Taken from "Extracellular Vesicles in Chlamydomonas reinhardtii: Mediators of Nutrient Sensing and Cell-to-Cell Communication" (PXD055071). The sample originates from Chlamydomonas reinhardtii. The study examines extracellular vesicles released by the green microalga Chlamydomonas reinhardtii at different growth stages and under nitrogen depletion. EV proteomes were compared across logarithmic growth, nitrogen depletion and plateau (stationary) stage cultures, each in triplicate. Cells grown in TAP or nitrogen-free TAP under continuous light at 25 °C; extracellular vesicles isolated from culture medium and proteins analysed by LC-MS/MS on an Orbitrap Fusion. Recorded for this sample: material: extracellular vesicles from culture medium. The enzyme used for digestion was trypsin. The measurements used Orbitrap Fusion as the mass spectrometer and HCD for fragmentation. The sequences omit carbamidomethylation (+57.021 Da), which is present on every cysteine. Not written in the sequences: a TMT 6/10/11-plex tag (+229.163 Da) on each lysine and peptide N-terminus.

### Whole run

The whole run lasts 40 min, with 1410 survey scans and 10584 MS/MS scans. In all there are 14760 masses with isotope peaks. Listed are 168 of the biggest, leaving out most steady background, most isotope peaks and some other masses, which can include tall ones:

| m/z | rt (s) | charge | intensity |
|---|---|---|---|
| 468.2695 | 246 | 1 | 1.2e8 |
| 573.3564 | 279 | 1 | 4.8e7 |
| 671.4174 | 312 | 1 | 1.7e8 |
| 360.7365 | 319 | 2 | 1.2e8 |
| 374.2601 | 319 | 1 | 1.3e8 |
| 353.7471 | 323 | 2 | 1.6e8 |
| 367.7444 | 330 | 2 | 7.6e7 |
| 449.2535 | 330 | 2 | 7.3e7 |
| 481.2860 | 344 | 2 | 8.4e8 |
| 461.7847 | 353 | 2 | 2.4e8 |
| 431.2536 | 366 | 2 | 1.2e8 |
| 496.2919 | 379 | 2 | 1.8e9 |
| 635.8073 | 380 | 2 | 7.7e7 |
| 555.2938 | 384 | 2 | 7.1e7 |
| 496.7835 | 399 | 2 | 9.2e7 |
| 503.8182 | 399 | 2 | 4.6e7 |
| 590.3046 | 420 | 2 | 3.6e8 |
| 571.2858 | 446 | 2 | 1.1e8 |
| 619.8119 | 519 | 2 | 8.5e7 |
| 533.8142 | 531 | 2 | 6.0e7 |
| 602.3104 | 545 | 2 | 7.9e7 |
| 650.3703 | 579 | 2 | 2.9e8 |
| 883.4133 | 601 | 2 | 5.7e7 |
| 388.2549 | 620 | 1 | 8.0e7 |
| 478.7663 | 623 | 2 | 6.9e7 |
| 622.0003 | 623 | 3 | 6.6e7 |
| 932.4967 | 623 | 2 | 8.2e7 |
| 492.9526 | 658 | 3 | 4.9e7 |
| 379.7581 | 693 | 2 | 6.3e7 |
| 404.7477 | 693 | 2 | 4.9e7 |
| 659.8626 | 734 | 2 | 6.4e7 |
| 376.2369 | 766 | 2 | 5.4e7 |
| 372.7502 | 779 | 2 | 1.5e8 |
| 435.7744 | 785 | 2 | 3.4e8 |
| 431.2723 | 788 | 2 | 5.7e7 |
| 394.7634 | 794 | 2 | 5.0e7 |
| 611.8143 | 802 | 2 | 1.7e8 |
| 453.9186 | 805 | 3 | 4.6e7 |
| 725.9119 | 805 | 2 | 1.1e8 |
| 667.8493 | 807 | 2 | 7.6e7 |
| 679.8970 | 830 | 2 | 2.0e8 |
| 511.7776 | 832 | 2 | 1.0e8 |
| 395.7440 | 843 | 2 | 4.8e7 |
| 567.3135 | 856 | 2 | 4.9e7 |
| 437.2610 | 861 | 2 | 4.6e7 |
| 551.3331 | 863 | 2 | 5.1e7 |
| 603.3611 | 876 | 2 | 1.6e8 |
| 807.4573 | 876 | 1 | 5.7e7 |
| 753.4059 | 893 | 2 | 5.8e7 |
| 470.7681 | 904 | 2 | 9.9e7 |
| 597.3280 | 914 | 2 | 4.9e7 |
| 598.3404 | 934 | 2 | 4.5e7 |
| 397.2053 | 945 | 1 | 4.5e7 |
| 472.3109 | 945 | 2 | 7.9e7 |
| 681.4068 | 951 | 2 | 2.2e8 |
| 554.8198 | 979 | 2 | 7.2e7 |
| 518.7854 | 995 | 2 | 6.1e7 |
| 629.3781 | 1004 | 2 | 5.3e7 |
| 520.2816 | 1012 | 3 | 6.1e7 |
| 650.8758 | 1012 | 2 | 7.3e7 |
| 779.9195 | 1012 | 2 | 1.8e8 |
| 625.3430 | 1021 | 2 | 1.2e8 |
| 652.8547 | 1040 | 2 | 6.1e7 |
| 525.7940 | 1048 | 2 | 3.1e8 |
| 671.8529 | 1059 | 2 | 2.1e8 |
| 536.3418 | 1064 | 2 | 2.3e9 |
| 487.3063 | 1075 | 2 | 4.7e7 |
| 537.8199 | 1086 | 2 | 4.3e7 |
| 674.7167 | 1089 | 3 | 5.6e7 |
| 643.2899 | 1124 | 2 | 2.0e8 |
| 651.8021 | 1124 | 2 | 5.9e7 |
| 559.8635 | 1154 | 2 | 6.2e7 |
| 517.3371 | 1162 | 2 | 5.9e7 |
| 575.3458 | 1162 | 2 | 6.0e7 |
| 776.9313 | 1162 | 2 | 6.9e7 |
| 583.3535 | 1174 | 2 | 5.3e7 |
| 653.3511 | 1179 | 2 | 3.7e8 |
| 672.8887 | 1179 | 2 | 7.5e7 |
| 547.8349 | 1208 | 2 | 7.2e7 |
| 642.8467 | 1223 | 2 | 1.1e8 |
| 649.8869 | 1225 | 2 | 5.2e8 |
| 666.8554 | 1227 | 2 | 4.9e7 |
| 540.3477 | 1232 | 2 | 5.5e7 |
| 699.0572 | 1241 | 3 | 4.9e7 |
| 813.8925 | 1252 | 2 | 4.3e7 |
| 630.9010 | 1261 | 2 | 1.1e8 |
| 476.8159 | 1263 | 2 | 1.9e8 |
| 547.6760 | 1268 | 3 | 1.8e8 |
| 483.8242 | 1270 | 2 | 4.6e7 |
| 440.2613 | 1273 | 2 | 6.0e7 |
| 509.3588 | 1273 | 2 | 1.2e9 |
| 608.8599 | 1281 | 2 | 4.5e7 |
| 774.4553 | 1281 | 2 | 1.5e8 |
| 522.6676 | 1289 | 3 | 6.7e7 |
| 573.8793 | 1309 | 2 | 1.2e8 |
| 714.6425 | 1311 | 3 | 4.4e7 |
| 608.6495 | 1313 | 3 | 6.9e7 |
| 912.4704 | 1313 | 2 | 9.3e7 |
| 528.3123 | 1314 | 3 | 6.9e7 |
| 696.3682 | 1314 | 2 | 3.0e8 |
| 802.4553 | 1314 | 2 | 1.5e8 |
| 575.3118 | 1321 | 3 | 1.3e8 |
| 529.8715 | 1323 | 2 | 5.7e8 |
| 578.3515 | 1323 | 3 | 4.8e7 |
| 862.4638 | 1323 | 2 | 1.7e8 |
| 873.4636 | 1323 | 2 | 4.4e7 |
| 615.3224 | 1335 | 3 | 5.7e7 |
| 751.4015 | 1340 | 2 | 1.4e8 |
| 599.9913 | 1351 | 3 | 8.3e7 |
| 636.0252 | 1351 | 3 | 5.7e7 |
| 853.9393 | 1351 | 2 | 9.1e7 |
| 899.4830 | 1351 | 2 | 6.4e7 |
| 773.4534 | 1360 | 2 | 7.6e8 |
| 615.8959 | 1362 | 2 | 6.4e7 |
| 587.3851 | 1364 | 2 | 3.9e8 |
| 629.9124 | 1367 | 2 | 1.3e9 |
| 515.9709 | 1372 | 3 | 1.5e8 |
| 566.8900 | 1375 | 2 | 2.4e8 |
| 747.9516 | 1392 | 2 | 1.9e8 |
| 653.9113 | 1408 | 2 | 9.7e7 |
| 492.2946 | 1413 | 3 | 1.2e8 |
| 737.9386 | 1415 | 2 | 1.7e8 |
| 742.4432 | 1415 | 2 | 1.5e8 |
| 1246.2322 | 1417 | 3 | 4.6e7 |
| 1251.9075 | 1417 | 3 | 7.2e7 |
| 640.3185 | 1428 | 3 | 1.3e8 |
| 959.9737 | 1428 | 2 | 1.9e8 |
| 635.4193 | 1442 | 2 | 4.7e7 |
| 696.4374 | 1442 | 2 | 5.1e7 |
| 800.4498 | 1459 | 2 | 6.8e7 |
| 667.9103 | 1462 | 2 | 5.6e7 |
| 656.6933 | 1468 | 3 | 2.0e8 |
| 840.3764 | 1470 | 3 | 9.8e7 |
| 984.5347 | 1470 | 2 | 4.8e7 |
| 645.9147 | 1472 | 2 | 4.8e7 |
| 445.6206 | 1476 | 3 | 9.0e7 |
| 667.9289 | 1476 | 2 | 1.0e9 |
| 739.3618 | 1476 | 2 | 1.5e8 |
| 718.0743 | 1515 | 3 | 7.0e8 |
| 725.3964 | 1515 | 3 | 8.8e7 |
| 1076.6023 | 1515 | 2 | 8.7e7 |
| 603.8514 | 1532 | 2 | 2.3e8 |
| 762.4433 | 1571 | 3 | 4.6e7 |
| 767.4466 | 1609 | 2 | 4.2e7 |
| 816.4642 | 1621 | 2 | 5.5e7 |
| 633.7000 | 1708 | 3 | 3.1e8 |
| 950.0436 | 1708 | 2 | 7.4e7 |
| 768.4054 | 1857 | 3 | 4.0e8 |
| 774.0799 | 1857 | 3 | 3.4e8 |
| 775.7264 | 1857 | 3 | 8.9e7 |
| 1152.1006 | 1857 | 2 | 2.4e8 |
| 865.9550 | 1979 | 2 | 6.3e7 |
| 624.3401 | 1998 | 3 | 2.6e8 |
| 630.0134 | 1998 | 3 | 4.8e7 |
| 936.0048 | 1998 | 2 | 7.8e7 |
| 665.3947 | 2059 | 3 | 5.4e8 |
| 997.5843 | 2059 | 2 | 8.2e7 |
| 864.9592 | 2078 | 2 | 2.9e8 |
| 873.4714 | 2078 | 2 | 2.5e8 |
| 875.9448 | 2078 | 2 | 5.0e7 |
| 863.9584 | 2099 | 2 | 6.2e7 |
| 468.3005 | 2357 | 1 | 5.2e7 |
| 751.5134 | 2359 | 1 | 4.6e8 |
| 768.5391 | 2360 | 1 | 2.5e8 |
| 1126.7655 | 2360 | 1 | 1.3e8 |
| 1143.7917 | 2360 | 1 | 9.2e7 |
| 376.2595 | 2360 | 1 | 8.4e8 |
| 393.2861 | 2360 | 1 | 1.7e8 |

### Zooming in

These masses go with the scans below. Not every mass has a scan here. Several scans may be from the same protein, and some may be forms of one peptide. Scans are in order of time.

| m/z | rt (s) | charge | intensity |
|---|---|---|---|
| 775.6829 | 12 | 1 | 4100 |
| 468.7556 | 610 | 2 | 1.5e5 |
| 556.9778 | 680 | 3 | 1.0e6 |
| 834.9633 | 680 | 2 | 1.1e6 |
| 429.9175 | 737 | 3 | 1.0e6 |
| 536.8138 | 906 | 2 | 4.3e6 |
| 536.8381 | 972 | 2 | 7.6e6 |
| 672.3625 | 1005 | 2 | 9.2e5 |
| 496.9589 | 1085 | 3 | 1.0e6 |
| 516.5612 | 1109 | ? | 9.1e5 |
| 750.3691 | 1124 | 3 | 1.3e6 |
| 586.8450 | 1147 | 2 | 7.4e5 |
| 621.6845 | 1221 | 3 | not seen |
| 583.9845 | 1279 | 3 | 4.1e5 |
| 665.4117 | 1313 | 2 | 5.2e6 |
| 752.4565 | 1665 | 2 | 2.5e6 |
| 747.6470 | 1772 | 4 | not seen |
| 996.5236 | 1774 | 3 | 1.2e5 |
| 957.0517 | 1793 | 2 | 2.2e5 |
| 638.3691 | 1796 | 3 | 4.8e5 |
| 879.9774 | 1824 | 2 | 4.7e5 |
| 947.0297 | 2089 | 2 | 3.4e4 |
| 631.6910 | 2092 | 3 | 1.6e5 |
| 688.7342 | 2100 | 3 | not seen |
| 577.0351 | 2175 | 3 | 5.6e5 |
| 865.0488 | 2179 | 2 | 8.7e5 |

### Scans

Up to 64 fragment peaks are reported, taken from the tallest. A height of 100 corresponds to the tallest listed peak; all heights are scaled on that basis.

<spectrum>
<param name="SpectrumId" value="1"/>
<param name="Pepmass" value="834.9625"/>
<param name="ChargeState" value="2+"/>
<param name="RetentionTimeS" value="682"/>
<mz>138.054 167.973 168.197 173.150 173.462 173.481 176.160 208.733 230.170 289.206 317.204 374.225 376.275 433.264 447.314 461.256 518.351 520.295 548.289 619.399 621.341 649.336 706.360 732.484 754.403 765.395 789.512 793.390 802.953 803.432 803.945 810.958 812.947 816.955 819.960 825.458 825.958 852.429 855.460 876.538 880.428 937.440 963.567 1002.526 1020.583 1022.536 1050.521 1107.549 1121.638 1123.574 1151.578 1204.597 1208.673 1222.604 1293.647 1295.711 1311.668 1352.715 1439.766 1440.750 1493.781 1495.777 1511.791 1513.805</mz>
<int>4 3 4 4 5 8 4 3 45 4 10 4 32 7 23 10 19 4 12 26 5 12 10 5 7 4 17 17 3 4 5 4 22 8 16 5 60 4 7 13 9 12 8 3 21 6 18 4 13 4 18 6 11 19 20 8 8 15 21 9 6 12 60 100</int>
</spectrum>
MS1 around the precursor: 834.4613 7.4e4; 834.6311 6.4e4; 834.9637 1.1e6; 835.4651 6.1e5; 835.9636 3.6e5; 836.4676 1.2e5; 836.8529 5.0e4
Best match: SGSSTGSSGLTAAK
Est. probability: 0.99
Protein: Peptidase C1A papain C-terminal domain-containing protein (CHLRE_08g358522v5, A8JID7)
Peaks accounted for: 230.17 intact tag, 289.21 a1, 317.20 b1, 374.23 b2, 376.28 y1, 433.26 a3, 447.31 y2, 461.26 b3, 518.35 y3, 520.30 a4, 548.29 b4, 619.40 y4, 621.34 a5, 649.34 b5, 706.36 b6, 732.48 y5, 765.40 a7, 789.51 y6, 793.39 b7, 825.96 prec-H2O(2+), 852.43 a8, 876.54 y7, 880.43 b8, 937.44 b9, 963.57 y8, 1020.58 y9, 1022.54 a10, 1050.52 b10, 1121.64 y10, 1123.57 a11, 1151.58 b11, 1204.60 b12-H2O, 1208.67 y11, 1222.60 b12, 1293.65 b13, 1295.71 y12, 1352.72 y13

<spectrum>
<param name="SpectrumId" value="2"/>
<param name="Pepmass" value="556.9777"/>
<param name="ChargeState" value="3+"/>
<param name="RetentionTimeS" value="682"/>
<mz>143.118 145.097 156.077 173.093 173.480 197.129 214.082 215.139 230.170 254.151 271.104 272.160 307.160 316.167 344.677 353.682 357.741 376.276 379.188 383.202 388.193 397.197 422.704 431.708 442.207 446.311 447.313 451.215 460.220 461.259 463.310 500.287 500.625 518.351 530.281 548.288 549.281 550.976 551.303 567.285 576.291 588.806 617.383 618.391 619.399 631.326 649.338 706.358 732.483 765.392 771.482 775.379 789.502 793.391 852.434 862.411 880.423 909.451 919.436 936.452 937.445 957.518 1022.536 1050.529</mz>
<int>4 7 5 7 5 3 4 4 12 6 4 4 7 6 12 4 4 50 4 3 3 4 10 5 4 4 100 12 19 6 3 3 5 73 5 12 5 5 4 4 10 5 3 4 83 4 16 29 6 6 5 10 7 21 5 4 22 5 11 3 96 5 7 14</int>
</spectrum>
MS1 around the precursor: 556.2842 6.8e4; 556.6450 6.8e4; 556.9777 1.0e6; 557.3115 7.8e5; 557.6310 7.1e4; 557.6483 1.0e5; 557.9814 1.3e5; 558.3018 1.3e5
The same neutral mass as scan 1, at another charge and at about the same time. The peaks in common include scan 1's b9, b10, y1, y2, y3, y4, y5 and y6.
Best match: SGSSTGSSGLTAAK
Est. probability: 0.99
Protein: Peptidase C1A papain C-terminal domain-containing protein (CHLRE_08g358522v5, A8JID7)
Peaks accounted for: 145.10 internal-TA-CO, 173.09 internal-TA, 197.13 internal-LT-H2O, 215.14 internal-LT, 230.17 intact tag, 254.15 internal-GLT-H2O, 272.16 internal-GLT, 357.74 y5-H2O(2+), 376.28 y1, 447.31 y2, 461.26 b3, 518.35 y3, 530.28 b4-H2O, 548.29 b4, 550.98 prec-H2O(3+), 551.30 prec-NH3(3+), 619.40 y4, 631.33 b5-H2O, 649.34 b5, 706.36 b6, 732.48 y5, 765.39 a7, 775.38 b7-H2O, 789.50 y6, 793.39 b7, 862.41 b8-H2O, 880.42 b8, 909.45 a9, 919.44 b9-H2O, 937.45 b9, 1022.54 a10, 1050.53 b10

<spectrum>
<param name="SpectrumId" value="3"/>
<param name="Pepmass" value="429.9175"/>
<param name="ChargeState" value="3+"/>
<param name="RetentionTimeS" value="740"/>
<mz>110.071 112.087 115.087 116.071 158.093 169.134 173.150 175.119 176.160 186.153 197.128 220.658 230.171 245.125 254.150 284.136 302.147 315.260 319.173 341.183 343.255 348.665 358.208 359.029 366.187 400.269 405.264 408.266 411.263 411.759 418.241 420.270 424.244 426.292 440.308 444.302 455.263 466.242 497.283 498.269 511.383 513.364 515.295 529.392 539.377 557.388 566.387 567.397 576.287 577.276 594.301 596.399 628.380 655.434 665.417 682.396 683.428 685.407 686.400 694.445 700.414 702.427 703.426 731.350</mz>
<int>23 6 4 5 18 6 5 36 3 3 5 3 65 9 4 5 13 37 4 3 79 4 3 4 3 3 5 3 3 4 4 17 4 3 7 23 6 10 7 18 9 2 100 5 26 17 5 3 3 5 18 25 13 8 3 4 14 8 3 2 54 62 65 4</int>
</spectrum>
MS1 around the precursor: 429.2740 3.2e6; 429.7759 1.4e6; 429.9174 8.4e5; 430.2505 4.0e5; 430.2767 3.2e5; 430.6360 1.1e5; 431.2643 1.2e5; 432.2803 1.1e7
Best match: LTIHQYQR
Est. probability: 0.99
Protein: DNA-directed RNA polymerase subunit beta'' (rpoC2, Q7PCJ6)
Peaks accounted for: 110.07 Imm-H, 112.09 Imm-R-NH3, 158.09 y1-NH3, 175.12 y1, 230.17 intact tag, 315.26 a1, 343.26 b1, 366.19 y5(2+), 411.76 b5(2+), 424.24 prec-NH3(3+), 426.29 b2-H2O, 444.30 b2, 466.24 y3, 529.39 a3, 539.38 b3-H2O, 557.39 b3, 576.29 y4-H2O, 577.28 y4-NH3, 594.30 y4, 694.45 b4

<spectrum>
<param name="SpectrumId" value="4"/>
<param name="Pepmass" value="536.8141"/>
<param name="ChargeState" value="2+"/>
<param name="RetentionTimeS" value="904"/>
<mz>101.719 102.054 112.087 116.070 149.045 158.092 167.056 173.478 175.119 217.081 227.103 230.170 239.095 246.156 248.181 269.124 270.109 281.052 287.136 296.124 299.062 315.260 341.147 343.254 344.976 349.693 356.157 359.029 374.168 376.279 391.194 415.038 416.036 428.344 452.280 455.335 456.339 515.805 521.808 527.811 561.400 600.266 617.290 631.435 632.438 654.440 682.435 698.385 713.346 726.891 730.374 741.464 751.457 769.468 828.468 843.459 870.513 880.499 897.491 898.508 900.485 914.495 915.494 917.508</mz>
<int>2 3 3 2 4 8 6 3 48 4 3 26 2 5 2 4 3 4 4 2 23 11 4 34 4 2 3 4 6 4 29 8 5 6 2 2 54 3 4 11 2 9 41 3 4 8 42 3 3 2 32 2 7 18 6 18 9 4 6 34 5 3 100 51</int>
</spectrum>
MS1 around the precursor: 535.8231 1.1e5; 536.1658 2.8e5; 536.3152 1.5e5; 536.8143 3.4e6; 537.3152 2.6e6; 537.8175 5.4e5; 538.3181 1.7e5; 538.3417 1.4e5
Best match: LLPESER
Est. probability: 0.98
Protein: DNA-directed RNA polymerase subunit beta'' (rpoC2, Q7PCJ6)
Peaks accounted for: 102.05 Imm-E, 112.09 Imm-R-NH3, 158.09 y1-NH3, 175.12 y1, 217.08 internal-ES, 227.10 internal-PE, 230.17 intact tag, 287.14 y2-NH3, 315.26 a1, 343.25 b1, 374.17 y3-NH3, 391.19 y3, 428.34 a2, 456.34 b2, 527.81 prec-H2O(2+), 600.27 y5-NH3, 617.29 y5, 654.44 a4, 682.44 b4, 713.35 y6-NH3, 730.37 y6, 751.46 b5-H2O, 769.47 b5, 870.51 a6, 880.50 b6-H2O, 898.51 b6

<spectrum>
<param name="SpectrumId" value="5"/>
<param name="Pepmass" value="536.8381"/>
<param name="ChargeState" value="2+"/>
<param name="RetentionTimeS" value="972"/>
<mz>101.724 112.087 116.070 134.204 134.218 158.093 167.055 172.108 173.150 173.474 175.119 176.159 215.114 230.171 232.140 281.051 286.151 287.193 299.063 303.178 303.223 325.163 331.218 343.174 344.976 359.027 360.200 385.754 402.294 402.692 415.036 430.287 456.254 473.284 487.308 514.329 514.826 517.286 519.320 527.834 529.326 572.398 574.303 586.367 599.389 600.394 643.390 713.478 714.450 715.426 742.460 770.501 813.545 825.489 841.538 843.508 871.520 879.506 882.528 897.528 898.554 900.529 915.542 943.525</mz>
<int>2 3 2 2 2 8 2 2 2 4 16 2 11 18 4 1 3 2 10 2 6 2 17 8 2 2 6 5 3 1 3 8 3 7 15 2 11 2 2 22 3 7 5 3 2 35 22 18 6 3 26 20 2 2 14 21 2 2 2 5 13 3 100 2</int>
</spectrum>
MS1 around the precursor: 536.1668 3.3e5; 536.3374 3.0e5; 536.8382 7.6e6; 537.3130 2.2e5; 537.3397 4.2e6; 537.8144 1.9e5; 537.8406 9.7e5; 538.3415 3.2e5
Best match: TVGIIGAGR
Est. probability: 0.99
Protein: Uncharacterized protein (CHLRE_06g295450v5, A8IPI7)
Peaks accounted for: 112.09 Imm-R-NH3, 158.09 y1-NH3, 175.12 y1, 215.11 y2-NH3, 230.17 intact tag, 232.14 y2, 286.15 y3-NH3, 303.18 y3, 303.22 a1, 331.22 b1, 343.17 y4-NH3, 360.20 y4, 402.29 a2, 430.29 b2, 456.25 y5-NH3, 473.28 y5, 487.31 b3, 527.83 prec-H2O(2+), 572.40 a4, 586.37 y6, 600.39 b4, 643.39 y7, 713.48 b5, 742.46 y8, 770.50 b6, 813.55 a7, 841.54 b7, 898.55 b8

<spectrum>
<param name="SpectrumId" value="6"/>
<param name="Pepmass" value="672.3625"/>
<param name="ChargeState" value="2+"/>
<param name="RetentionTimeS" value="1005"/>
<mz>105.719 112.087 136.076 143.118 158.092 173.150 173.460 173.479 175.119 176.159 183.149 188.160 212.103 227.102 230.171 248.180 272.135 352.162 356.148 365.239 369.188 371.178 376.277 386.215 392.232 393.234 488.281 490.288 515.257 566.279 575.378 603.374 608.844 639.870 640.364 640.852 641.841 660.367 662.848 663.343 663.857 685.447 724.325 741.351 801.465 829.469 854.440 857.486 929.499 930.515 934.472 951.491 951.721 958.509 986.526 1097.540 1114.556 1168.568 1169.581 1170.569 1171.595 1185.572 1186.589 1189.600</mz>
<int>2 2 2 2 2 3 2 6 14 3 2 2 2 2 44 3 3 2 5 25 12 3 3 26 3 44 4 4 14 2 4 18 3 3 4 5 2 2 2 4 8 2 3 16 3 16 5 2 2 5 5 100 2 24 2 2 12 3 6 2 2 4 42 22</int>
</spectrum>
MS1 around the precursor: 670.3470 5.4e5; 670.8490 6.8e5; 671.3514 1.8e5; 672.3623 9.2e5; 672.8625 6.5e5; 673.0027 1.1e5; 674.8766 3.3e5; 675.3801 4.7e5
Best match: YPLPEEPNR
Est. probability: 0.99
Protein: V-type proton ATPase subunit a (CHLRE_04g220350v5, A0A2K3DU84)
Peaks accounted for: 112.09 Imm-R-NH3, 136.08 Imm-Y, 158.09 y1-NH3, 175.12 y1, 212.10 internal-PN, 227.10 internal-PE, 230.17 intact tag, 272.14 y2-NH3, 356.15 internal-PEE, 365.24 a1, 369.19 y3-NH3, 371.18 y6(2+), 386.22 y3, 393.23 b1, 490.29 b2, 515.26 y4, 566.28 internal-PLPEE, 575.38 a3, 603.37 b3, 663.86 prec-NH3(2+), 724.33 y6-NH3, 741.35 y6, 829.47 b5, 854.44 y7, 930.52 a6, 934.47 y8-NH3, 951.49 y8, 958.51 b6

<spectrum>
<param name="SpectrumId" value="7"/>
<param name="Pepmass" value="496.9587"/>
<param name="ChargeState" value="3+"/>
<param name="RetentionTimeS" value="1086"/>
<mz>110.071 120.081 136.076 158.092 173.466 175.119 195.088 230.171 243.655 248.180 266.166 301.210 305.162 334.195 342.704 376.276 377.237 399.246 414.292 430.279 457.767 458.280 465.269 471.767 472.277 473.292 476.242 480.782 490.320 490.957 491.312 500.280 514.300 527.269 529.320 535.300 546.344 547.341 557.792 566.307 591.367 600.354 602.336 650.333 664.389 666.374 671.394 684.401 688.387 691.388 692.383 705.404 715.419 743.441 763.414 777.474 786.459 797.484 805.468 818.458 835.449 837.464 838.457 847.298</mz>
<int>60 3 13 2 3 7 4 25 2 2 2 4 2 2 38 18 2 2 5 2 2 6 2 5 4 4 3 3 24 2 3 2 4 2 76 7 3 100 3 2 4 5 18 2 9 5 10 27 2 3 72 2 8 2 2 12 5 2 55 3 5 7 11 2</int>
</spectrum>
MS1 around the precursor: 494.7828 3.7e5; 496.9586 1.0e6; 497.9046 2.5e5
Best match: ALDYLHGNK
Est. probability: 0.99
Protein: Uncharacterized protein (CHLRE_10g428650v5, A0A2K3D9N8)
Peaks accounted for: 110.07 Imm-H, 136.08 Imm-Y, 195.09 internal-HG, 230.17 intact tag, 301.21 b1, 342.70 y4(2+), 376.28 y1, 399.25 y5(2+), 414.29 b2, 471.77 b6(2+), 473.29 y2-NH3, 480.78 y6(2+), 490.32 y2, 490.96 prec-H2O(3+), 500.28 b7(2+), 529.32 b3, 547.34 y3, 664.39 a4, 684.40 y4, 692.38 b4, 777.47 a5, 797.48 y5, 805.47 b5

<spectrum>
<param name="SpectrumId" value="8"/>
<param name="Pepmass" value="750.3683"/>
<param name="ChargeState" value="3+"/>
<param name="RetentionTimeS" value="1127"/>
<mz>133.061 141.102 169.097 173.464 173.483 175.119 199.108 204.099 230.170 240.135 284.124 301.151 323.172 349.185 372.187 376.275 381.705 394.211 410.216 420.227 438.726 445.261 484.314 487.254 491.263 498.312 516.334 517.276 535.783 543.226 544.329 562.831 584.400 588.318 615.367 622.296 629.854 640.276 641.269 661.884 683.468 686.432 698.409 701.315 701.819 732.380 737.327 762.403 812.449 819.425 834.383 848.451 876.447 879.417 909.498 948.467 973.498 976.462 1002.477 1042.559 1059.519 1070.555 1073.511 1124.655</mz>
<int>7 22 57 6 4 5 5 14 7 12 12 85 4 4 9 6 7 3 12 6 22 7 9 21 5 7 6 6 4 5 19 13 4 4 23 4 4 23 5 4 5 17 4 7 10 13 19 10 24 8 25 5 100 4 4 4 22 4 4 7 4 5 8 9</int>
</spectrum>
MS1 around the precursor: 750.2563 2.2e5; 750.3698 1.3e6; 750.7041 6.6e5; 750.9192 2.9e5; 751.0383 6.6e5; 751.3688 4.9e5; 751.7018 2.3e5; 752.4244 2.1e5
Best match: no reliable match

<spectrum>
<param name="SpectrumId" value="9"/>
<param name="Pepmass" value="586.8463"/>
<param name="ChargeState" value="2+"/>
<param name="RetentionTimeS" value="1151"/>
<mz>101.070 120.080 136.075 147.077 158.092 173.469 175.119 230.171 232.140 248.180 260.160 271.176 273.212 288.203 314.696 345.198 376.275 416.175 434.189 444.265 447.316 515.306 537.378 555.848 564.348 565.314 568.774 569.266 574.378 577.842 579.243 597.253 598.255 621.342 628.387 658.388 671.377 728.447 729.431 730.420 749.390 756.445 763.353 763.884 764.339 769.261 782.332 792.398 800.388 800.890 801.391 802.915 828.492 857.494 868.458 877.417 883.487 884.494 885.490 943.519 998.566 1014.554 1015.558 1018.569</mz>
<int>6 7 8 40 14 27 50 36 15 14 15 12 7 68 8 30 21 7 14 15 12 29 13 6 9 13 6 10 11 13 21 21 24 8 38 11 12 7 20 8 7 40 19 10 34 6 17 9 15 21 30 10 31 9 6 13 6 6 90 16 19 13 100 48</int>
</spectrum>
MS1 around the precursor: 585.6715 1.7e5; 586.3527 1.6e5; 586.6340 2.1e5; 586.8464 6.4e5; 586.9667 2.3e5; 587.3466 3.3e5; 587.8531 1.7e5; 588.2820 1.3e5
Best match: DVALQELR
Est. probability: 0.99
Protein: NADPH:adrenodoxin oxidoreductase, mitochondrial (CHLRE_13g562550v5, A0A2K3CZ17)
Peaks accounted for: 101.07 Imm-Q, 158.09 y1-NH3, 175.12 y1, 230.17 intact tag, 271.18 y2-NH3, 288.20 y2, 345.20 b1, 444.27 b2, 515.31 b3, 577.84 prec-H2O(2+), 628.39 b4, 658.39 y5, 728.45 a5, 729.43 y6, 756.45 b5, 828.49 y7, 857.49 a6, 868.46 b6-NH3, 885.49 b6, 998.57 b7

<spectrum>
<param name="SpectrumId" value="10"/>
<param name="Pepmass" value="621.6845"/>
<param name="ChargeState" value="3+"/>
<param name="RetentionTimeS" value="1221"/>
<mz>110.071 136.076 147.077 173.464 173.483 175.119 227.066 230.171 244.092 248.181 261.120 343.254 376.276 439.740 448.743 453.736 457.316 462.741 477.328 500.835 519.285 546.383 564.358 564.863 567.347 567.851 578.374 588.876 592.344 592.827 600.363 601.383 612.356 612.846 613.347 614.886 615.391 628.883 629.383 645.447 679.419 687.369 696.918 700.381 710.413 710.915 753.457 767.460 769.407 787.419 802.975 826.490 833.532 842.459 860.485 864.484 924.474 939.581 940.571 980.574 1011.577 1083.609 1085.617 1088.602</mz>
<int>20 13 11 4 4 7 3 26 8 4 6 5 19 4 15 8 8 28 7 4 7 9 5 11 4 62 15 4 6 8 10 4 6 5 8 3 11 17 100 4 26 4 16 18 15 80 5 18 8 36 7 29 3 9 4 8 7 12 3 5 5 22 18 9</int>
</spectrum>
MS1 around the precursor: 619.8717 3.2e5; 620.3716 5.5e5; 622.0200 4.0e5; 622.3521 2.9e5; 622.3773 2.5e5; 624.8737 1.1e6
Best match: LQNDSHLFTTTK
Est. probability: 0.99
Protein: DNA-directed RNA polymerase subunit beta'' (rpoC2, Q7PCJ6)
Peaks accounted for: 110.07 Imm-H, 230.17 intact tag, 343.25 b1, 376.28 y1, 453.74 b6-H2O(2+), 462.74 b6(2+), 477.33 y2, 519.29 b7(2+), 567.35 b3-H2O, 578.37 y3, 592.83 b8(2+), 679.42 y4, 700.38 b4, 769.41 b5-H2O, 787.42 b5, 826.49 y5, 924.47 b6, 939.58 y6

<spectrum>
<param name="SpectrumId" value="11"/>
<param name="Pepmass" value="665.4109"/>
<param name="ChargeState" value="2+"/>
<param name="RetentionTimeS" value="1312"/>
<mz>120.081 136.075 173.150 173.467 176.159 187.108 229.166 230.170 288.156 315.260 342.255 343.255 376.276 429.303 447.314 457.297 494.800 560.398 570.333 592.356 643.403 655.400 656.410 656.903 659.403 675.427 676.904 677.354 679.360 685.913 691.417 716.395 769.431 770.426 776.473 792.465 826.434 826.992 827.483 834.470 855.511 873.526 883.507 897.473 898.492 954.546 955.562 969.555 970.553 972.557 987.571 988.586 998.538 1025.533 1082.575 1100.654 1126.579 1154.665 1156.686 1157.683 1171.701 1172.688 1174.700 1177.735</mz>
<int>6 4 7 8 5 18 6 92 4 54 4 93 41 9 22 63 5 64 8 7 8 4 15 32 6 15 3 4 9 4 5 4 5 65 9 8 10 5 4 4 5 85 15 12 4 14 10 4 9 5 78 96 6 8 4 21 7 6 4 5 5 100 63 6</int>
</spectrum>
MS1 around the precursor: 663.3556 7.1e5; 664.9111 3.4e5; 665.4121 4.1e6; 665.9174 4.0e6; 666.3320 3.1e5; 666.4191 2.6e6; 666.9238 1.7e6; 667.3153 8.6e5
Best match: INPTDLAK
Est. probability: 0.99
Protein: DNA-directed RNA polymerase subunit beta'' (rpoC2, Q7PCJ6)
Peaks accounted for: 230.17 intact tag, 315.26 a1, 343.26 b1, 376.28 y1, 429.30 a2, 447.31 y2, 457.30 b2, 560.40 y3, 655.40 b4, 656.41 prec-H2O(2+), 656.90 prec-NH3(2+), 675.43 y4, 770.43 b5, 776.47 y5, 855.51 y6-H2O, 873.53 y6, 883.51 b6, 954.55 b7, 969.56 y7-H2O, 987.57 y7

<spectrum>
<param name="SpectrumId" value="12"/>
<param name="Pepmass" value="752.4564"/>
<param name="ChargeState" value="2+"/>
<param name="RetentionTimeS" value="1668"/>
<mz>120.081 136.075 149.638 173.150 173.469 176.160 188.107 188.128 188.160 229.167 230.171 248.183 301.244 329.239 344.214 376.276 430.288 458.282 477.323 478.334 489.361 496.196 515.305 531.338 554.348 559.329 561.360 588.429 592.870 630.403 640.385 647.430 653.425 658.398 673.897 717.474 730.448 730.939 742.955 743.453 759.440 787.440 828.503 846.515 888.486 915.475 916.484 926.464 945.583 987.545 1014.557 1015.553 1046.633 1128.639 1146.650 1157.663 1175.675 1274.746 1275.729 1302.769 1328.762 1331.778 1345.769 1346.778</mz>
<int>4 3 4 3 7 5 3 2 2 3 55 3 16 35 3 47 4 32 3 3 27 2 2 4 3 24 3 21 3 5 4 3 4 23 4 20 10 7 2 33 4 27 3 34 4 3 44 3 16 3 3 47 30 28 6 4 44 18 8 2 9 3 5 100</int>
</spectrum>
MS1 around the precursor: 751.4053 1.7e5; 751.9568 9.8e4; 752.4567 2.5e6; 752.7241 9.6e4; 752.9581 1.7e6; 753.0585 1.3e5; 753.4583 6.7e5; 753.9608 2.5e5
Best match: VETVEEVLK
Est. probability: 0.99
Protein: Uncharacterized protein (CHLRE_06g295450v5, A8IPI7)
Peaks accounted for: 230.17 intact tag, 301.24 a1, 329.24 b1, 376.28 y1, 430.29 a2, 458.28 b2, 489.36 y2, 515.31 y7-NH3(2+), 531.34 a3, 559.33 b3, 588.43 y3, 630.40 a4, 640.39 b4-H2O, 658.40 b4, 717.47 y4, 743.45 prec-H2O(2+), 787.44 b5, 828.50 y5-H2O, 846.52 y5, 888.49 a6, 916.48 b6, 945.58 y6, 1015.55 b7, 1046.63 y7, 1128.64 b8, 1157.66 y8-H2O, 1175.68 y8

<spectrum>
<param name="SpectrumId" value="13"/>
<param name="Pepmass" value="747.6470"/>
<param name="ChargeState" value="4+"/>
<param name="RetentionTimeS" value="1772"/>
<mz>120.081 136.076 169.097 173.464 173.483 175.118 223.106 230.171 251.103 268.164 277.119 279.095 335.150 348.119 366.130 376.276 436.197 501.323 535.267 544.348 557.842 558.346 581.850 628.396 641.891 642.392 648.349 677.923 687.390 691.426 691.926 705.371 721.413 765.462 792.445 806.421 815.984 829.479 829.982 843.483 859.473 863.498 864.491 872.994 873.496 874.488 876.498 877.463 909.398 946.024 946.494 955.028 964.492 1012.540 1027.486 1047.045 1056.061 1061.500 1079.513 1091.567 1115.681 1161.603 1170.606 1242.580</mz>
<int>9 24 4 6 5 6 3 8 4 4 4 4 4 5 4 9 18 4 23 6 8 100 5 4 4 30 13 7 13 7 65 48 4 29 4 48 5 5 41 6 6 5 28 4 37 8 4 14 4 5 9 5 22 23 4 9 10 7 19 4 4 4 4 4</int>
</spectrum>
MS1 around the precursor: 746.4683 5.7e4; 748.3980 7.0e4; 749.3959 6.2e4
Best match: SLAADAKPAVFESYDSATGLVTCR
Est. probability: 0.99
Protein: PKD/REJ-like domain-containing protein (CHLRE_14g625600v5, A0A2K3CYA4)
Peaks accounted for: 120.08 Imm-F, 136.08 Imm-Y, 169.10 internal-PA, 175.12 y1, 223.11 internal-SY-CO, 230.17 intact tag, 251.10 internal-SY, 268.16 internal-PAV, 277.12 internal-FE, 279.10 internal-YD, 335.15 y2, 348.12 internal-SYD-H2O, 366.13 internal-SYD, 436.20 y3, 501.32 b3, 535.27 y4, 558.35 b7(2+), 642.39 b9(2+), 648.35 y5, 687.39 b5, 691.93 b10(2+), 705.37 y6, 765.46 b11(2+), 806.42 y7, 829.98 b12(2+), 864.49 b13-H2O(2+), 873.50 b13(2+), 877.46 y8, 946.02 b14-H2O(2+), 955.03 b14(2+), 964.49 y9, 1012.54 b15(2+), 1047.05 b16-H2O(2+), 1056.06 b16(2+), 1061.50 y10-H2O, 1079.51 y10, 1091.57 b17(2+), 1115.68 b7, 1161.60 b19-H2O(2+), 1170.61 b19(2+), 1242.58 y11

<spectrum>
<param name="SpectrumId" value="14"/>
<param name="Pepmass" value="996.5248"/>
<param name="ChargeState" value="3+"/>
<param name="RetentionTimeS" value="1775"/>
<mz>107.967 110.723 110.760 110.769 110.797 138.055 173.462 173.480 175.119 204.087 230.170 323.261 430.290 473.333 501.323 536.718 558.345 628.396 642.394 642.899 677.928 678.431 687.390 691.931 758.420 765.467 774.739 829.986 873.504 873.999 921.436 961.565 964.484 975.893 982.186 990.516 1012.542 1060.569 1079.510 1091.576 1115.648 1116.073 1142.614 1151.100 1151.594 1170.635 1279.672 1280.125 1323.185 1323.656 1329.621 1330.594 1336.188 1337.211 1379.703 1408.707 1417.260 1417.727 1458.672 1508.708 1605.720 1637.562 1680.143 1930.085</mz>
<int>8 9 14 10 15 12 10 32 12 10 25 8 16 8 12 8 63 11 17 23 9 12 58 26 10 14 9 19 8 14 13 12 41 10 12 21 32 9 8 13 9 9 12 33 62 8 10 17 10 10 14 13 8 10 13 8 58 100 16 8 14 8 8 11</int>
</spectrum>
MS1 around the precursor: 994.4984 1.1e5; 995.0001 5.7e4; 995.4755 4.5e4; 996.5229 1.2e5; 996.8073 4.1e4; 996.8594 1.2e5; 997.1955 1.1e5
The same neutral mass as scan 13, at another charge and at about the same time. Shared peaks include scan 13's b11(2+), b12(2+), b13(2+), b15(2+), b17(2+), y1, y9 and y10.
Best match: SLAADAKPAVFESYDSATGLVTCR
Est. probability: 0.99
Protein: PKD/REJ-like domain-containing protein (CHLRE_14g625600v5, A0A2K3CYA4)
Peaks accounted for: 175.12 y1, 230.17 intact tag, 430.29 b2, 473.33 a3, 501.32 b3, 558.35 b7(2+), 642.39 b9(2+), 642.90 b9(2+) 13C, 687.39 b5, 691.93 b10(2+), 758.42 b6, 765.47 b11(2+), 829.99 b12(2+), 873.50 b13(2+), 874.00 b13(2+) 13C, 964.48 y9, 990.52 prec-H2O(3+), 1012.54 b15(2+), 1079.51 y10, 1091.58 b17(2+), 1151.10 y19(2+), 1151.59 y19(2+) 13C, 1329.62 y12, 1336.19 y23(2+), 1458.67 y13, 1605.72 y14

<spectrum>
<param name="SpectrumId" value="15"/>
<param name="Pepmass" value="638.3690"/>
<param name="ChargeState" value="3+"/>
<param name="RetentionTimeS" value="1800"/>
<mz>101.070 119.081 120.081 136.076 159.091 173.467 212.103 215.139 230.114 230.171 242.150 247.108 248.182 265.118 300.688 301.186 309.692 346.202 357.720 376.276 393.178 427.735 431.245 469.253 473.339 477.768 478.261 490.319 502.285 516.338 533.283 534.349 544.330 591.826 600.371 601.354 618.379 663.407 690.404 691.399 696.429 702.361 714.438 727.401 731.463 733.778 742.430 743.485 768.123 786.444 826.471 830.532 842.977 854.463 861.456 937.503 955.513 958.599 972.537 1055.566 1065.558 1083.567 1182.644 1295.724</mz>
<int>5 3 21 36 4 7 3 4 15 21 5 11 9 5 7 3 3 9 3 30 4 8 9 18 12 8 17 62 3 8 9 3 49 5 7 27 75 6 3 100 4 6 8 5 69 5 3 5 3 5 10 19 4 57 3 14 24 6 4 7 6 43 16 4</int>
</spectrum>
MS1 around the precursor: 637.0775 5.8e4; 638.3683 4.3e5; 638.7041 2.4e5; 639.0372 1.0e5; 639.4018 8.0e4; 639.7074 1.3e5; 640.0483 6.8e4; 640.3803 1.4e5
Best match: SNLFYTQVLQNK
Est. probability: 0.99
Protein: DNA-directed RNA polymerase subunit beta'' (rpoC2, Q7PCJ6)
Peaks accounted for: 101.07 Imm-Q, 120.08 Imm-F, 136.08 Imm-Y, 212.10 internal-TQ-H2O, 230.11 internal-TQ, 230.17 intact tag, 242.15 internal-LQ, 247.11 internal-YT-H2O, 265.12 internal-YT, 309.69 y3(2+), 357.72 y4-NH3(2+), 376.28 y1, 393.18 internal-YTQ, 431.25 b2, 490.32 y2, 516.34 a3, 544.33 b3, 600.37 y3-H2O, 601.35 y3-NH3, 618.38 y3, 663.41 a4, 691.40 b4, 714.44 y4-NH3, 731.46 y4, 826.47 a5, 830.53 y5, 854.46 b5, 937.50 b6-H2O, 955.51 b6, 958.60 y6, 1065.56 b7-H2O, 1083.57 b7, 1182.64 b8, 1295.72 b9

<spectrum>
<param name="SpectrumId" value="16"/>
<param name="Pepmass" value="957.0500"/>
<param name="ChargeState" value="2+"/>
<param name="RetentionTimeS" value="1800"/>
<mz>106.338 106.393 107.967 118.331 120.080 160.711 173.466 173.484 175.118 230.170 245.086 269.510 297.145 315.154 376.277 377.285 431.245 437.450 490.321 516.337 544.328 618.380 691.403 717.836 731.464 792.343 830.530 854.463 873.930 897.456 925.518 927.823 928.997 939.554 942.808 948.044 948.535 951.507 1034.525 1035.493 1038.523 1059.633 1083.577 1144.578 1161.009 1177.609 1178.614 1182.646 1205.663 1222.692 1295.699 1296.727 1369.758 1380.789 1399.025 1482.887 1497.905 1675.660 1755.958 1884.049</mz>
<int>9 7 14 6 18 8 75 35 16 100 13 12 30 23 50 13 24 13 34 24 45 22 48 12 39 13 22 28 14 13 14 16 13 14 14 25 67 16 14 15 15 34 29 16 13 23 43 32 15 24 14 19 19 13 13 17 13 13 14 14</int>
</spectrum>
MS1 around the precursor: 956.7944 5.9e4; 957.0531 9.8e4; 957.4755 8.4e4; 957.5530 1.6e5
Same neutral mass as scan 15, at another charge and at about the same time. The peaks in common include that scan's b7, b8, b9, y1, y2, y3, y4 and y5.
Best match: SNLFYTQVLQNK
Est. probability: 0.99
Protein: DNA-directed RNA polymerase subunit beta'' (rpoC2, Q7PCJ6)
Peaks accounted for: 120.08 Imm-F, 230.17 intact tag, 376.28 y1, 431.25 b2, 490.32 y2, 516.34 a3, 544.33 b3, 618.38 y3, 691.40 b4, 731.46 y4, 830.53 y5, 854.46 b5, 948.04 prec-H2O(2+), 948.54 prec-NH3(2+), 1059.63 y7, 1083.58 b7, 1182.65 b8, 1205.66 y8-NH3, 1222.69 y8, 1295.70 b9, 1369.76 y9

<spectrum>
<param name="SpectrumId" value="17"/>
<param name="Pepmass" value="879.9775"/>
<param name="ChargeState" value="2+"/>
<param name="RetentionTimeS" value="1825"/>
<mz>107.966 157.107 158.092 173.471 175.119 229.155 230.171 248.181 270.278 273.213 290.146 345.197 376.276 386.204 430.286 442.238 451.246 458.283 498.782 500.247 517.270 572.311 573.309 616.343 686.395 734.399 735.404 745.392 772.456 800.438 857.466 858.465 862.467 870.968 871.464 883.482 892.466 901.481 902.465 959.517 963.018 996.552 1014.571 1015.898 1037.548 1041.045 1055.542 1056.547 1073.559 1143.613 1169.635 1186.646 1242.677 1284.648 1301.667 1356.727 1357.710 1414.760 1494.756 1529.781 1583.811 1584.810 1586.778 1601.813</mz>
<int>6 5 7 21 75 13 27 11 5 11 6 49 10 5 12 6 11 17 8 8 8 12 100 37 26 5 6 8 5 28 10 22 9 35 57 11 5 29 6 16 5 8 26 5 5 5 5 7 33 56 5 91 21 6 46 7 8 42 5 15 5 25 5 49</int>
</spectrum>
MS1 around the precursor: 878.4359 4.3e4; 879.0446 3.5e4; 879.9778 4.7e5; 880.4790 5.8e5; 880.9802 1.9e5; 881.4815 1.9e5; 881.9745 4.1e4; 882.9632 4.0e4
Best match: DIDINTLEVNLDR
Est. probability: 0.99
Protein: DNA-directed RNA polymerase subunit beta'' (rpoC2, Q7PCJ6)
Peaks accounted for: 157.11 y1-H2O, 158.09 y1-NH3, 175.12 y1, 230.17 intact tag, 290.15 y2, 345.20 b1, 386.20 y3-NH3, 430.29 a2, 458.28 b2, 500.25 y4-NH3, 517.27 y4, 573.31 b3, 616.34 y5, 686.40 b4, 745.39 y6, 800.44 b5, 858.47 y7, 870.97 prec-H2O(2+), 871.46 prec-NH3(2+), 883.48 b6-H2O, 901.48 b6, 959.52 y8, 996.55 b7-H2O, 1014.57 b7, 1055.54 y9-H2O, 1056.55 y9-NH3, 1073.56 y9, 1143.61 b8, 1169.64 y10-NH3, 1186.65 y10, 1242.68 b9, 1284.65 y11-NH3, 1301.67 y11, 1356.73 b10, 1414.76 y12, 1584.81 b12

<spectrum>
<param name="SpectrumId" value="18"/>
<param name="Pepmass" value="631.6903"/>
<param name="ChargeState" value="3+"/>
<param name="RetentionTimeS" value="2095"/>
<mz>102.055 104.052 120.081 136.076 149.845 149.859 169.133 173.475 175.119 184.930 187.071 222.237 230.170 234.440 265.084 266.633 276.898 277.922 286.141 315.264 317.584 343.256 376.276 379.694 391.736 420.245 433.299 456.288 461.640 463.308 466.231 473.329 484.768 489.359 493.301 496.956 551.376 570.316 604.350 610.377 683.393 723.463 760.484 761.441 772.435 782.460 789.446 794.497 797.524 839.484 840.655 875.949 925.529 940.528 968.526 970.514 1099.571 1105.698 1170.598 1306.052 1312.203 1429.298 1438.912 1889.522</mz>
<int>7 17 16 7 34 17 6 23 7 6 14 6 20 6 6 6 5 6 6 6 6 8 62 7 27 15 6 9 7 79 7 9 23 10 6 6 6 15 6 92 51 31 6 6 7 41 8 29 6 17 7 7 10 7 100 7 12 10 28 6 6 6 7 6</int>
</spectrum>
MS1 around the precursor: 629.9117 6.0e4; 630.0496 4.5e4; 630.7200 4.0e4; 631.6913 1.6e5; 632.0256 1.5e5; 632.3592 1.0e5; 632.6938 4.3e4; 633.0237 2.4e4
Best match: GPGELVGEMALFSK
Est. probability: 0.99
Protein: Uncharacterized protein (CHLRE_10g428650v5, A0A2K3D9N8)
Peaks accounted for: 102.06 Imm-E, 104.05 Imm-M, 120.08 Imm-F, 187.07 internal-GE, 230.17 intact tag, 286.14 internal-VGE, 376.28 y1, 463.31 y2, 570.32 b4, 610.38 y3, 683.39 b5, 723.46 y4, 782.46 b6, 794.50 y5, 839.48 b7, 925.53 y6, 940.53 a8, 968.53 b8, 1099.57 b9, 1170.60 b10

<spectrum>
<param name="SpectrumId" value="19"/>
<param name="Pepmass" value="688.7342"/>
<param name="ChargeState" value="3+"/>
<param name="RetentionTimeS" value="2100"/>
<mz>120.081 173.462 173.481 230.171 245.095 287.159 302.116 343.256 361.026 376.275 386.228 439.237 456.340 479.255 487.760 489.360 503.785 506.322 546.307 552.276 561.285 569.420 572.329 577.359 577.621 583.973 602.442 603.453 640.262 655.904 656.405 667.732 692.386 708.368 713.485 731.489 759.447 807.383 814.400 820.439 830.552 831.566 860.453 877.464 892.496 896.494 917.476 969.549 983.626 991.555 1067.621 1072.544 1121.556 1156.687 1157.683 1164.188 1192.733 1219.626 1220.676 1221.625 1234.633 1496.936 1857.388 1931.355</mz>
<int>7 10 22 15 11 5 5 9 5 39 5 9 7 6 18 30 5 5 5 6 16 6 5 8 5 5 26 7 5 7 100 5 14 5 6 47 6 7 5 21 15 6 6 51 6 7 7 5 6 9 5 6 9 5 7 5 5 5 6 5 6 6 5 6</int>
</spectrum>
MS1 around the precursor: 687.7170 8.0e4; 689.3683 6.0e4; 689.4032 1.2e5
Best match: LYADQGPM(+15.99)LVELLK
Est. probability: 0.99
Protein: Histone deacetylase interacting domain-containing protein (CHLRE_03g180800v5, A0A2K3DXQ9)
Peaks accounted for: 230.17 intact tag, 302.12 internal-GPM(+15.99), 343.26 b1, 376.28 y1, 489.36 y2, 506.32 b2, 577.36 b3, 602.44 y3, 692.39 b4, 713.49 y4-H2O, 731.49 y4, 820.44 b5, 830.55 y5, 877.46 b6, 1121.56 b8, 1234.63 b9

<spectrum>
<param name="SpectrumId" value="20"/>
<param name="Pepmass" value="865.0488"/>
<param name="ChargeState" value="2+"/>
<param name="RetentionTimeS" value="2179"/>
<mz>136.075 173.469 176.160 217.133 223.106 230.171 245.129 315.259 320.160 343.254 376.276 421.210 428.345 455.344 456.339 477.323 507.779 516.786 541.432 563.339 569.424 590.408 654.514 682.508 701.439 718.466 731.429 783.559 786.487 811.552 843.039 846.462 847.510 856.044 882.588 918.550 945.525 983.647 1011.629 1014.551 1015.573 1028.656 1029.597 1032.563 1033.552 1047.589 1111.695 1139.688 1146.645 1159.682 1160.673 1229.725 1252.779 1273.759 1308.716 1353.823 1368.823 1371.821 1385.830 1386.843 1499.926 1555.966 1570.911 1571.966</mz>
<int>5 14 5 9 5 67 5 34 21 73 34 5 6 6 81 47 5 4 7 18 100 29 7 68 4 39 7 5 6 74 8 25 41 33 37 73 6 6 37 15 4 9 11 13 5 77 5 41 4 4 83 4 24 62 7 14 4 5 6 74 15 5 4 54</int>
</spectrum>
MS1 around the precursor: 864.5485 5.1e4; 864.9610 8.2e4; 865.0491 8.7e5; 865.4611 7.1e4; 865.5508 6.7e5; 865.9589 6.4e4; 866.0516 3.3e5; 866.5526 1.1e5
Best match: ILLLEAEQLTK
Est. probability: 0.99
Protein: DNA-directed RNA polymerase subunit beta'' (rpoC2, Q7PCJ6)
Peaks accounted for: 230.17 intact tag, 315.26 a1, 343.25 b1, 376.28 y1, 428.35 a2, 456.34 b2, 477.32 y2, 541.43 a3, 569.42 b3, 590.41 y3, 654.51 a4, 682.51 b4, 701.44 y4-NH3, 718.47 y4, 783.56 a5, 811.55 b5, 847.51 y5, 856.04 prec-H2O(2+), 882.59 b6, 918.55 y6, 1011.63 b7, 1047.59 y7, 1111.70 a8, 1139.69 b8, 1160.67 y8, 1252.78 b9, 1273.76 y9, 1353.82 b10, 1368.82 y10-H2O, 1386.84 y10

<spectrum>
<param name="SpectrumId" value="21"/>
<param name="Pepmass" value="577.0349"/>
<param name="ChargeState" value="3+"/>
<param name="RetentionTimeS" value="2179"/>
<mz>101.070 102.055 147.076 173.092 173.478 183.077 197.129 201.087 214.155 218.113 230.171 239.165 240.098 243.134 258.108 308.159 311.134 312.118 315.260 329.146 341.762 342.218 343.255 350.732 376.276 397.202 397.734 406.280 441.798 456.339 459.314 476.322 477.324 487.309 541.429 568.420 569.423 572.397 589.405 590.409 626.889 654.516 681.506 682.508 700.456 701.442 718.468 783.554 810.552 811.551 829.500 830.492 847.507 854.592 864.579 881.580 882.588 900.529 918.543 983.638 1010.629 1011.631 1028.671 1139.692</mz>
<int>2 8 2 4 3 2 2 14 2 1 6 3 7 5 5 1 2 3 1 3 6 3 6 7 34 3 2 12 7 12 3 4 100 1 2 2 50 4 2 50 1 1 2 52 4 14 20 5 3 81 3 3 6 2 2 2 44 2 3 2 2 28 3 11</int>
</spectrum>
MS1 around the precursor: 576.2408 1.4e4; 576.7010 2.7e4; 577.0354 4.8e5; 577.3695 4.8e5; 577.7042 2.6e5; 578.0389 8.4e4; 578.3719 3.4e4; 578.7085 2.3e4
The same neutral mass as scan 20, at another charge and at about the same time. Shared peaks include that scan's b7, b8, y1, y2, y3, y4, y5 and y6.
Best match: ILLLEAEQLTK
Est. probability: 0.99
Protein: DNA-directed RNA polymerase subunit beta'' (rpoC2, Q7PCJ6)
Peaks accounted for: 101.07 Imm-Q, 102.06 Imm-E, 173.09 internal-EA-CO, 183.08 internal-EA-H2O, 201.09 internal-EA, 230.17 intact tag, 239.17 y2(2+), 240.10 internal-EQ-H2O, 243.13 internal-LE, 258.11 internal-EQ, 311.13 internal-AEQ-H2O, 315.26 a1, 329.15 internal-AEQ, 343.26 b1, 350.73 y4-H2O(2+), 376.28 y1, 456.34 b2, 459.31 y2-H2O, 477.32 y2, 541.43 a3, 569.42 b3, 572.40 y3-H2O, 590.41 y3, 654.52 a4, 682.51 b4, 700.46 y4-H2O, 701.44 y4-NH3, 718.47 y4, 783.55 a5, 811.55 b5, 829.50 y5-H2O, 847.51 y5, 854.59 a6, 864.58 b6-H2O, 882.59 b6, 900.53 y6-H2O, 918.54 y6, 983.64 a7, 1011.63 b7, 1139.69 b8

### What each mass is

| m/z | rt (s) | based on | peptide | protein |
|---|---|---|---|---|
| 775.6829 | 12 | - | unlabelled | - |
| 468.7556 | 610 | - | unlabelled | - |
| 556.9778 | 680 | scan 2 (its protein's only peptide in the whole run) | SGSSTGSSGLTAAK | Peptidase C1A papain C-terminal domain-containing protein (A8JID7) (rests on one peptide) |
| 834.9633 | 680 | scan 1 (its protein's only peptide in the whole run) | SGSSTGSSGLTAAK | Peptidase C1A papain C-terminal domain-containing protein (A8JID7) (rests on one peptide) |
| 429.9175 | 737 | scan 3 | LTIHQYQR | rpoC2 |
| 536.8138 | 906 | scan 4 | LLPESER | rpoC2 |
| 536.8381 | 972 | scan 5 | TVGIIGAGR | Uncharacterized protein (A8IPI7) |
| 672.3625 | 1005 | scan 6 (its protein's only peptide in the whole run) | YPLPEEPNR | V-type proton ATPase subunit a (A0A2K3DU84) (rests on one peptide) |
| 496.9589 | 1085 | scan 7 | ALDYLHGNK | Uncharacterized protein (A0A2K3D9N8) |
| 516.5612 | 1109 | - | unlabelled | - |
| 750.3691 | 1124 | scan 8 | unlabelled | - |
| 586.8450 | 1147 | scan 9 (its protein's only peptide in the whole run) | DVALQELR | NADPH:adrenodoxin oxidoreductase, mitochondrial (A0A2K3CZ17) (rests on one peptide) |
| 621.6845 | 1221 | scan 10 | LQNDSHLFTTTK | rpoC2 |
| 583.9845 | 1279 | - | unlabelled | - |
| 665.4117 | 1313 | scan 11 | INPTDLAK | rpoC2 |
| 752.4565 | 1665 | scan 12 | VETVEEVLK | Uncharacterized protein (A8IPI7) |
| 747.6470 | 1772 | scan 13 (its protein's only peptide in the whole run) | SLAADAKPAVFESYDSATGLVTCR | PKD/REJ-like domain-containing protein (A0A2K3CYA4) (rests on one peptide) |
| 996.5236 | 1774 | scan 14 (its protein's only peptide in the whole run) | SLAADAKPAVFESYDSATGLVTCR | PKD/REJ-like domain-containing protein (A0A2K3CYA4) (rests on one peptide) |
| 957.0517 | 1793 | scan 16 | SNLFYTQVLQNK | rpoC2 |
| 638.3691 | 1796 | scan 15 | SNLFYTQVLQNK | rpoC2 |
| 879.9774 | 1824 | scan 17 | DIDINTLEVNLDR | rpoC2 |
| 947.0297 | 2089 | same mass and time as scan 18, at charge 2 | GPGELVGEMALFSK | Uncharacterized protein (A0A2K3D9N8) |
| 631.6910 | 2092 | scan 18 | GPGELVGEMALFSK | Uncharacterized protein (A0A2K3D9N8) |
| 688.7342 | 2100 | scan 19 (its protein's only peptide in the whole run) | LYADQGPM(+15.99)LVELLK | Histone deacetylase interacting domain-containing protein (A0A2K3DXQ9) (rests on one peptide) |
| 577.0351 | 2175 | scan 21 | ILLLEAEQLTK | rpoC2 |
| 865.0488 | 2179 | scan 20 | ILLLEAEQLTK | rpoC2 |

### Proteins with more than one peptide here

- Scans 3, 4, 10, 11, 15, 16, 17, 20 and 21: 7 peptides of DNA-directed RNA polymerase subunit beta'' (rpoC2, Q7PCJ6). These scans cover residues 173-191, 723-734, 1260-1271, 1689-1701, 1732-1739 and 1929-1935 of its 3120 residues.
- Scans 5 and 12: 2 peptides of Uncharacterized protein (CHLRE_06g295450v5, A8IPI7). These scans cover residues 199-207 and 259-267 of its 418 residues.
- Scans 7 and 18: 2 peptides of Uncharacterized protein (CHLRE_10g428650v5, A0A2K3D9N8). These scans cover residues 322-330 and 640-653 of its 728 residues.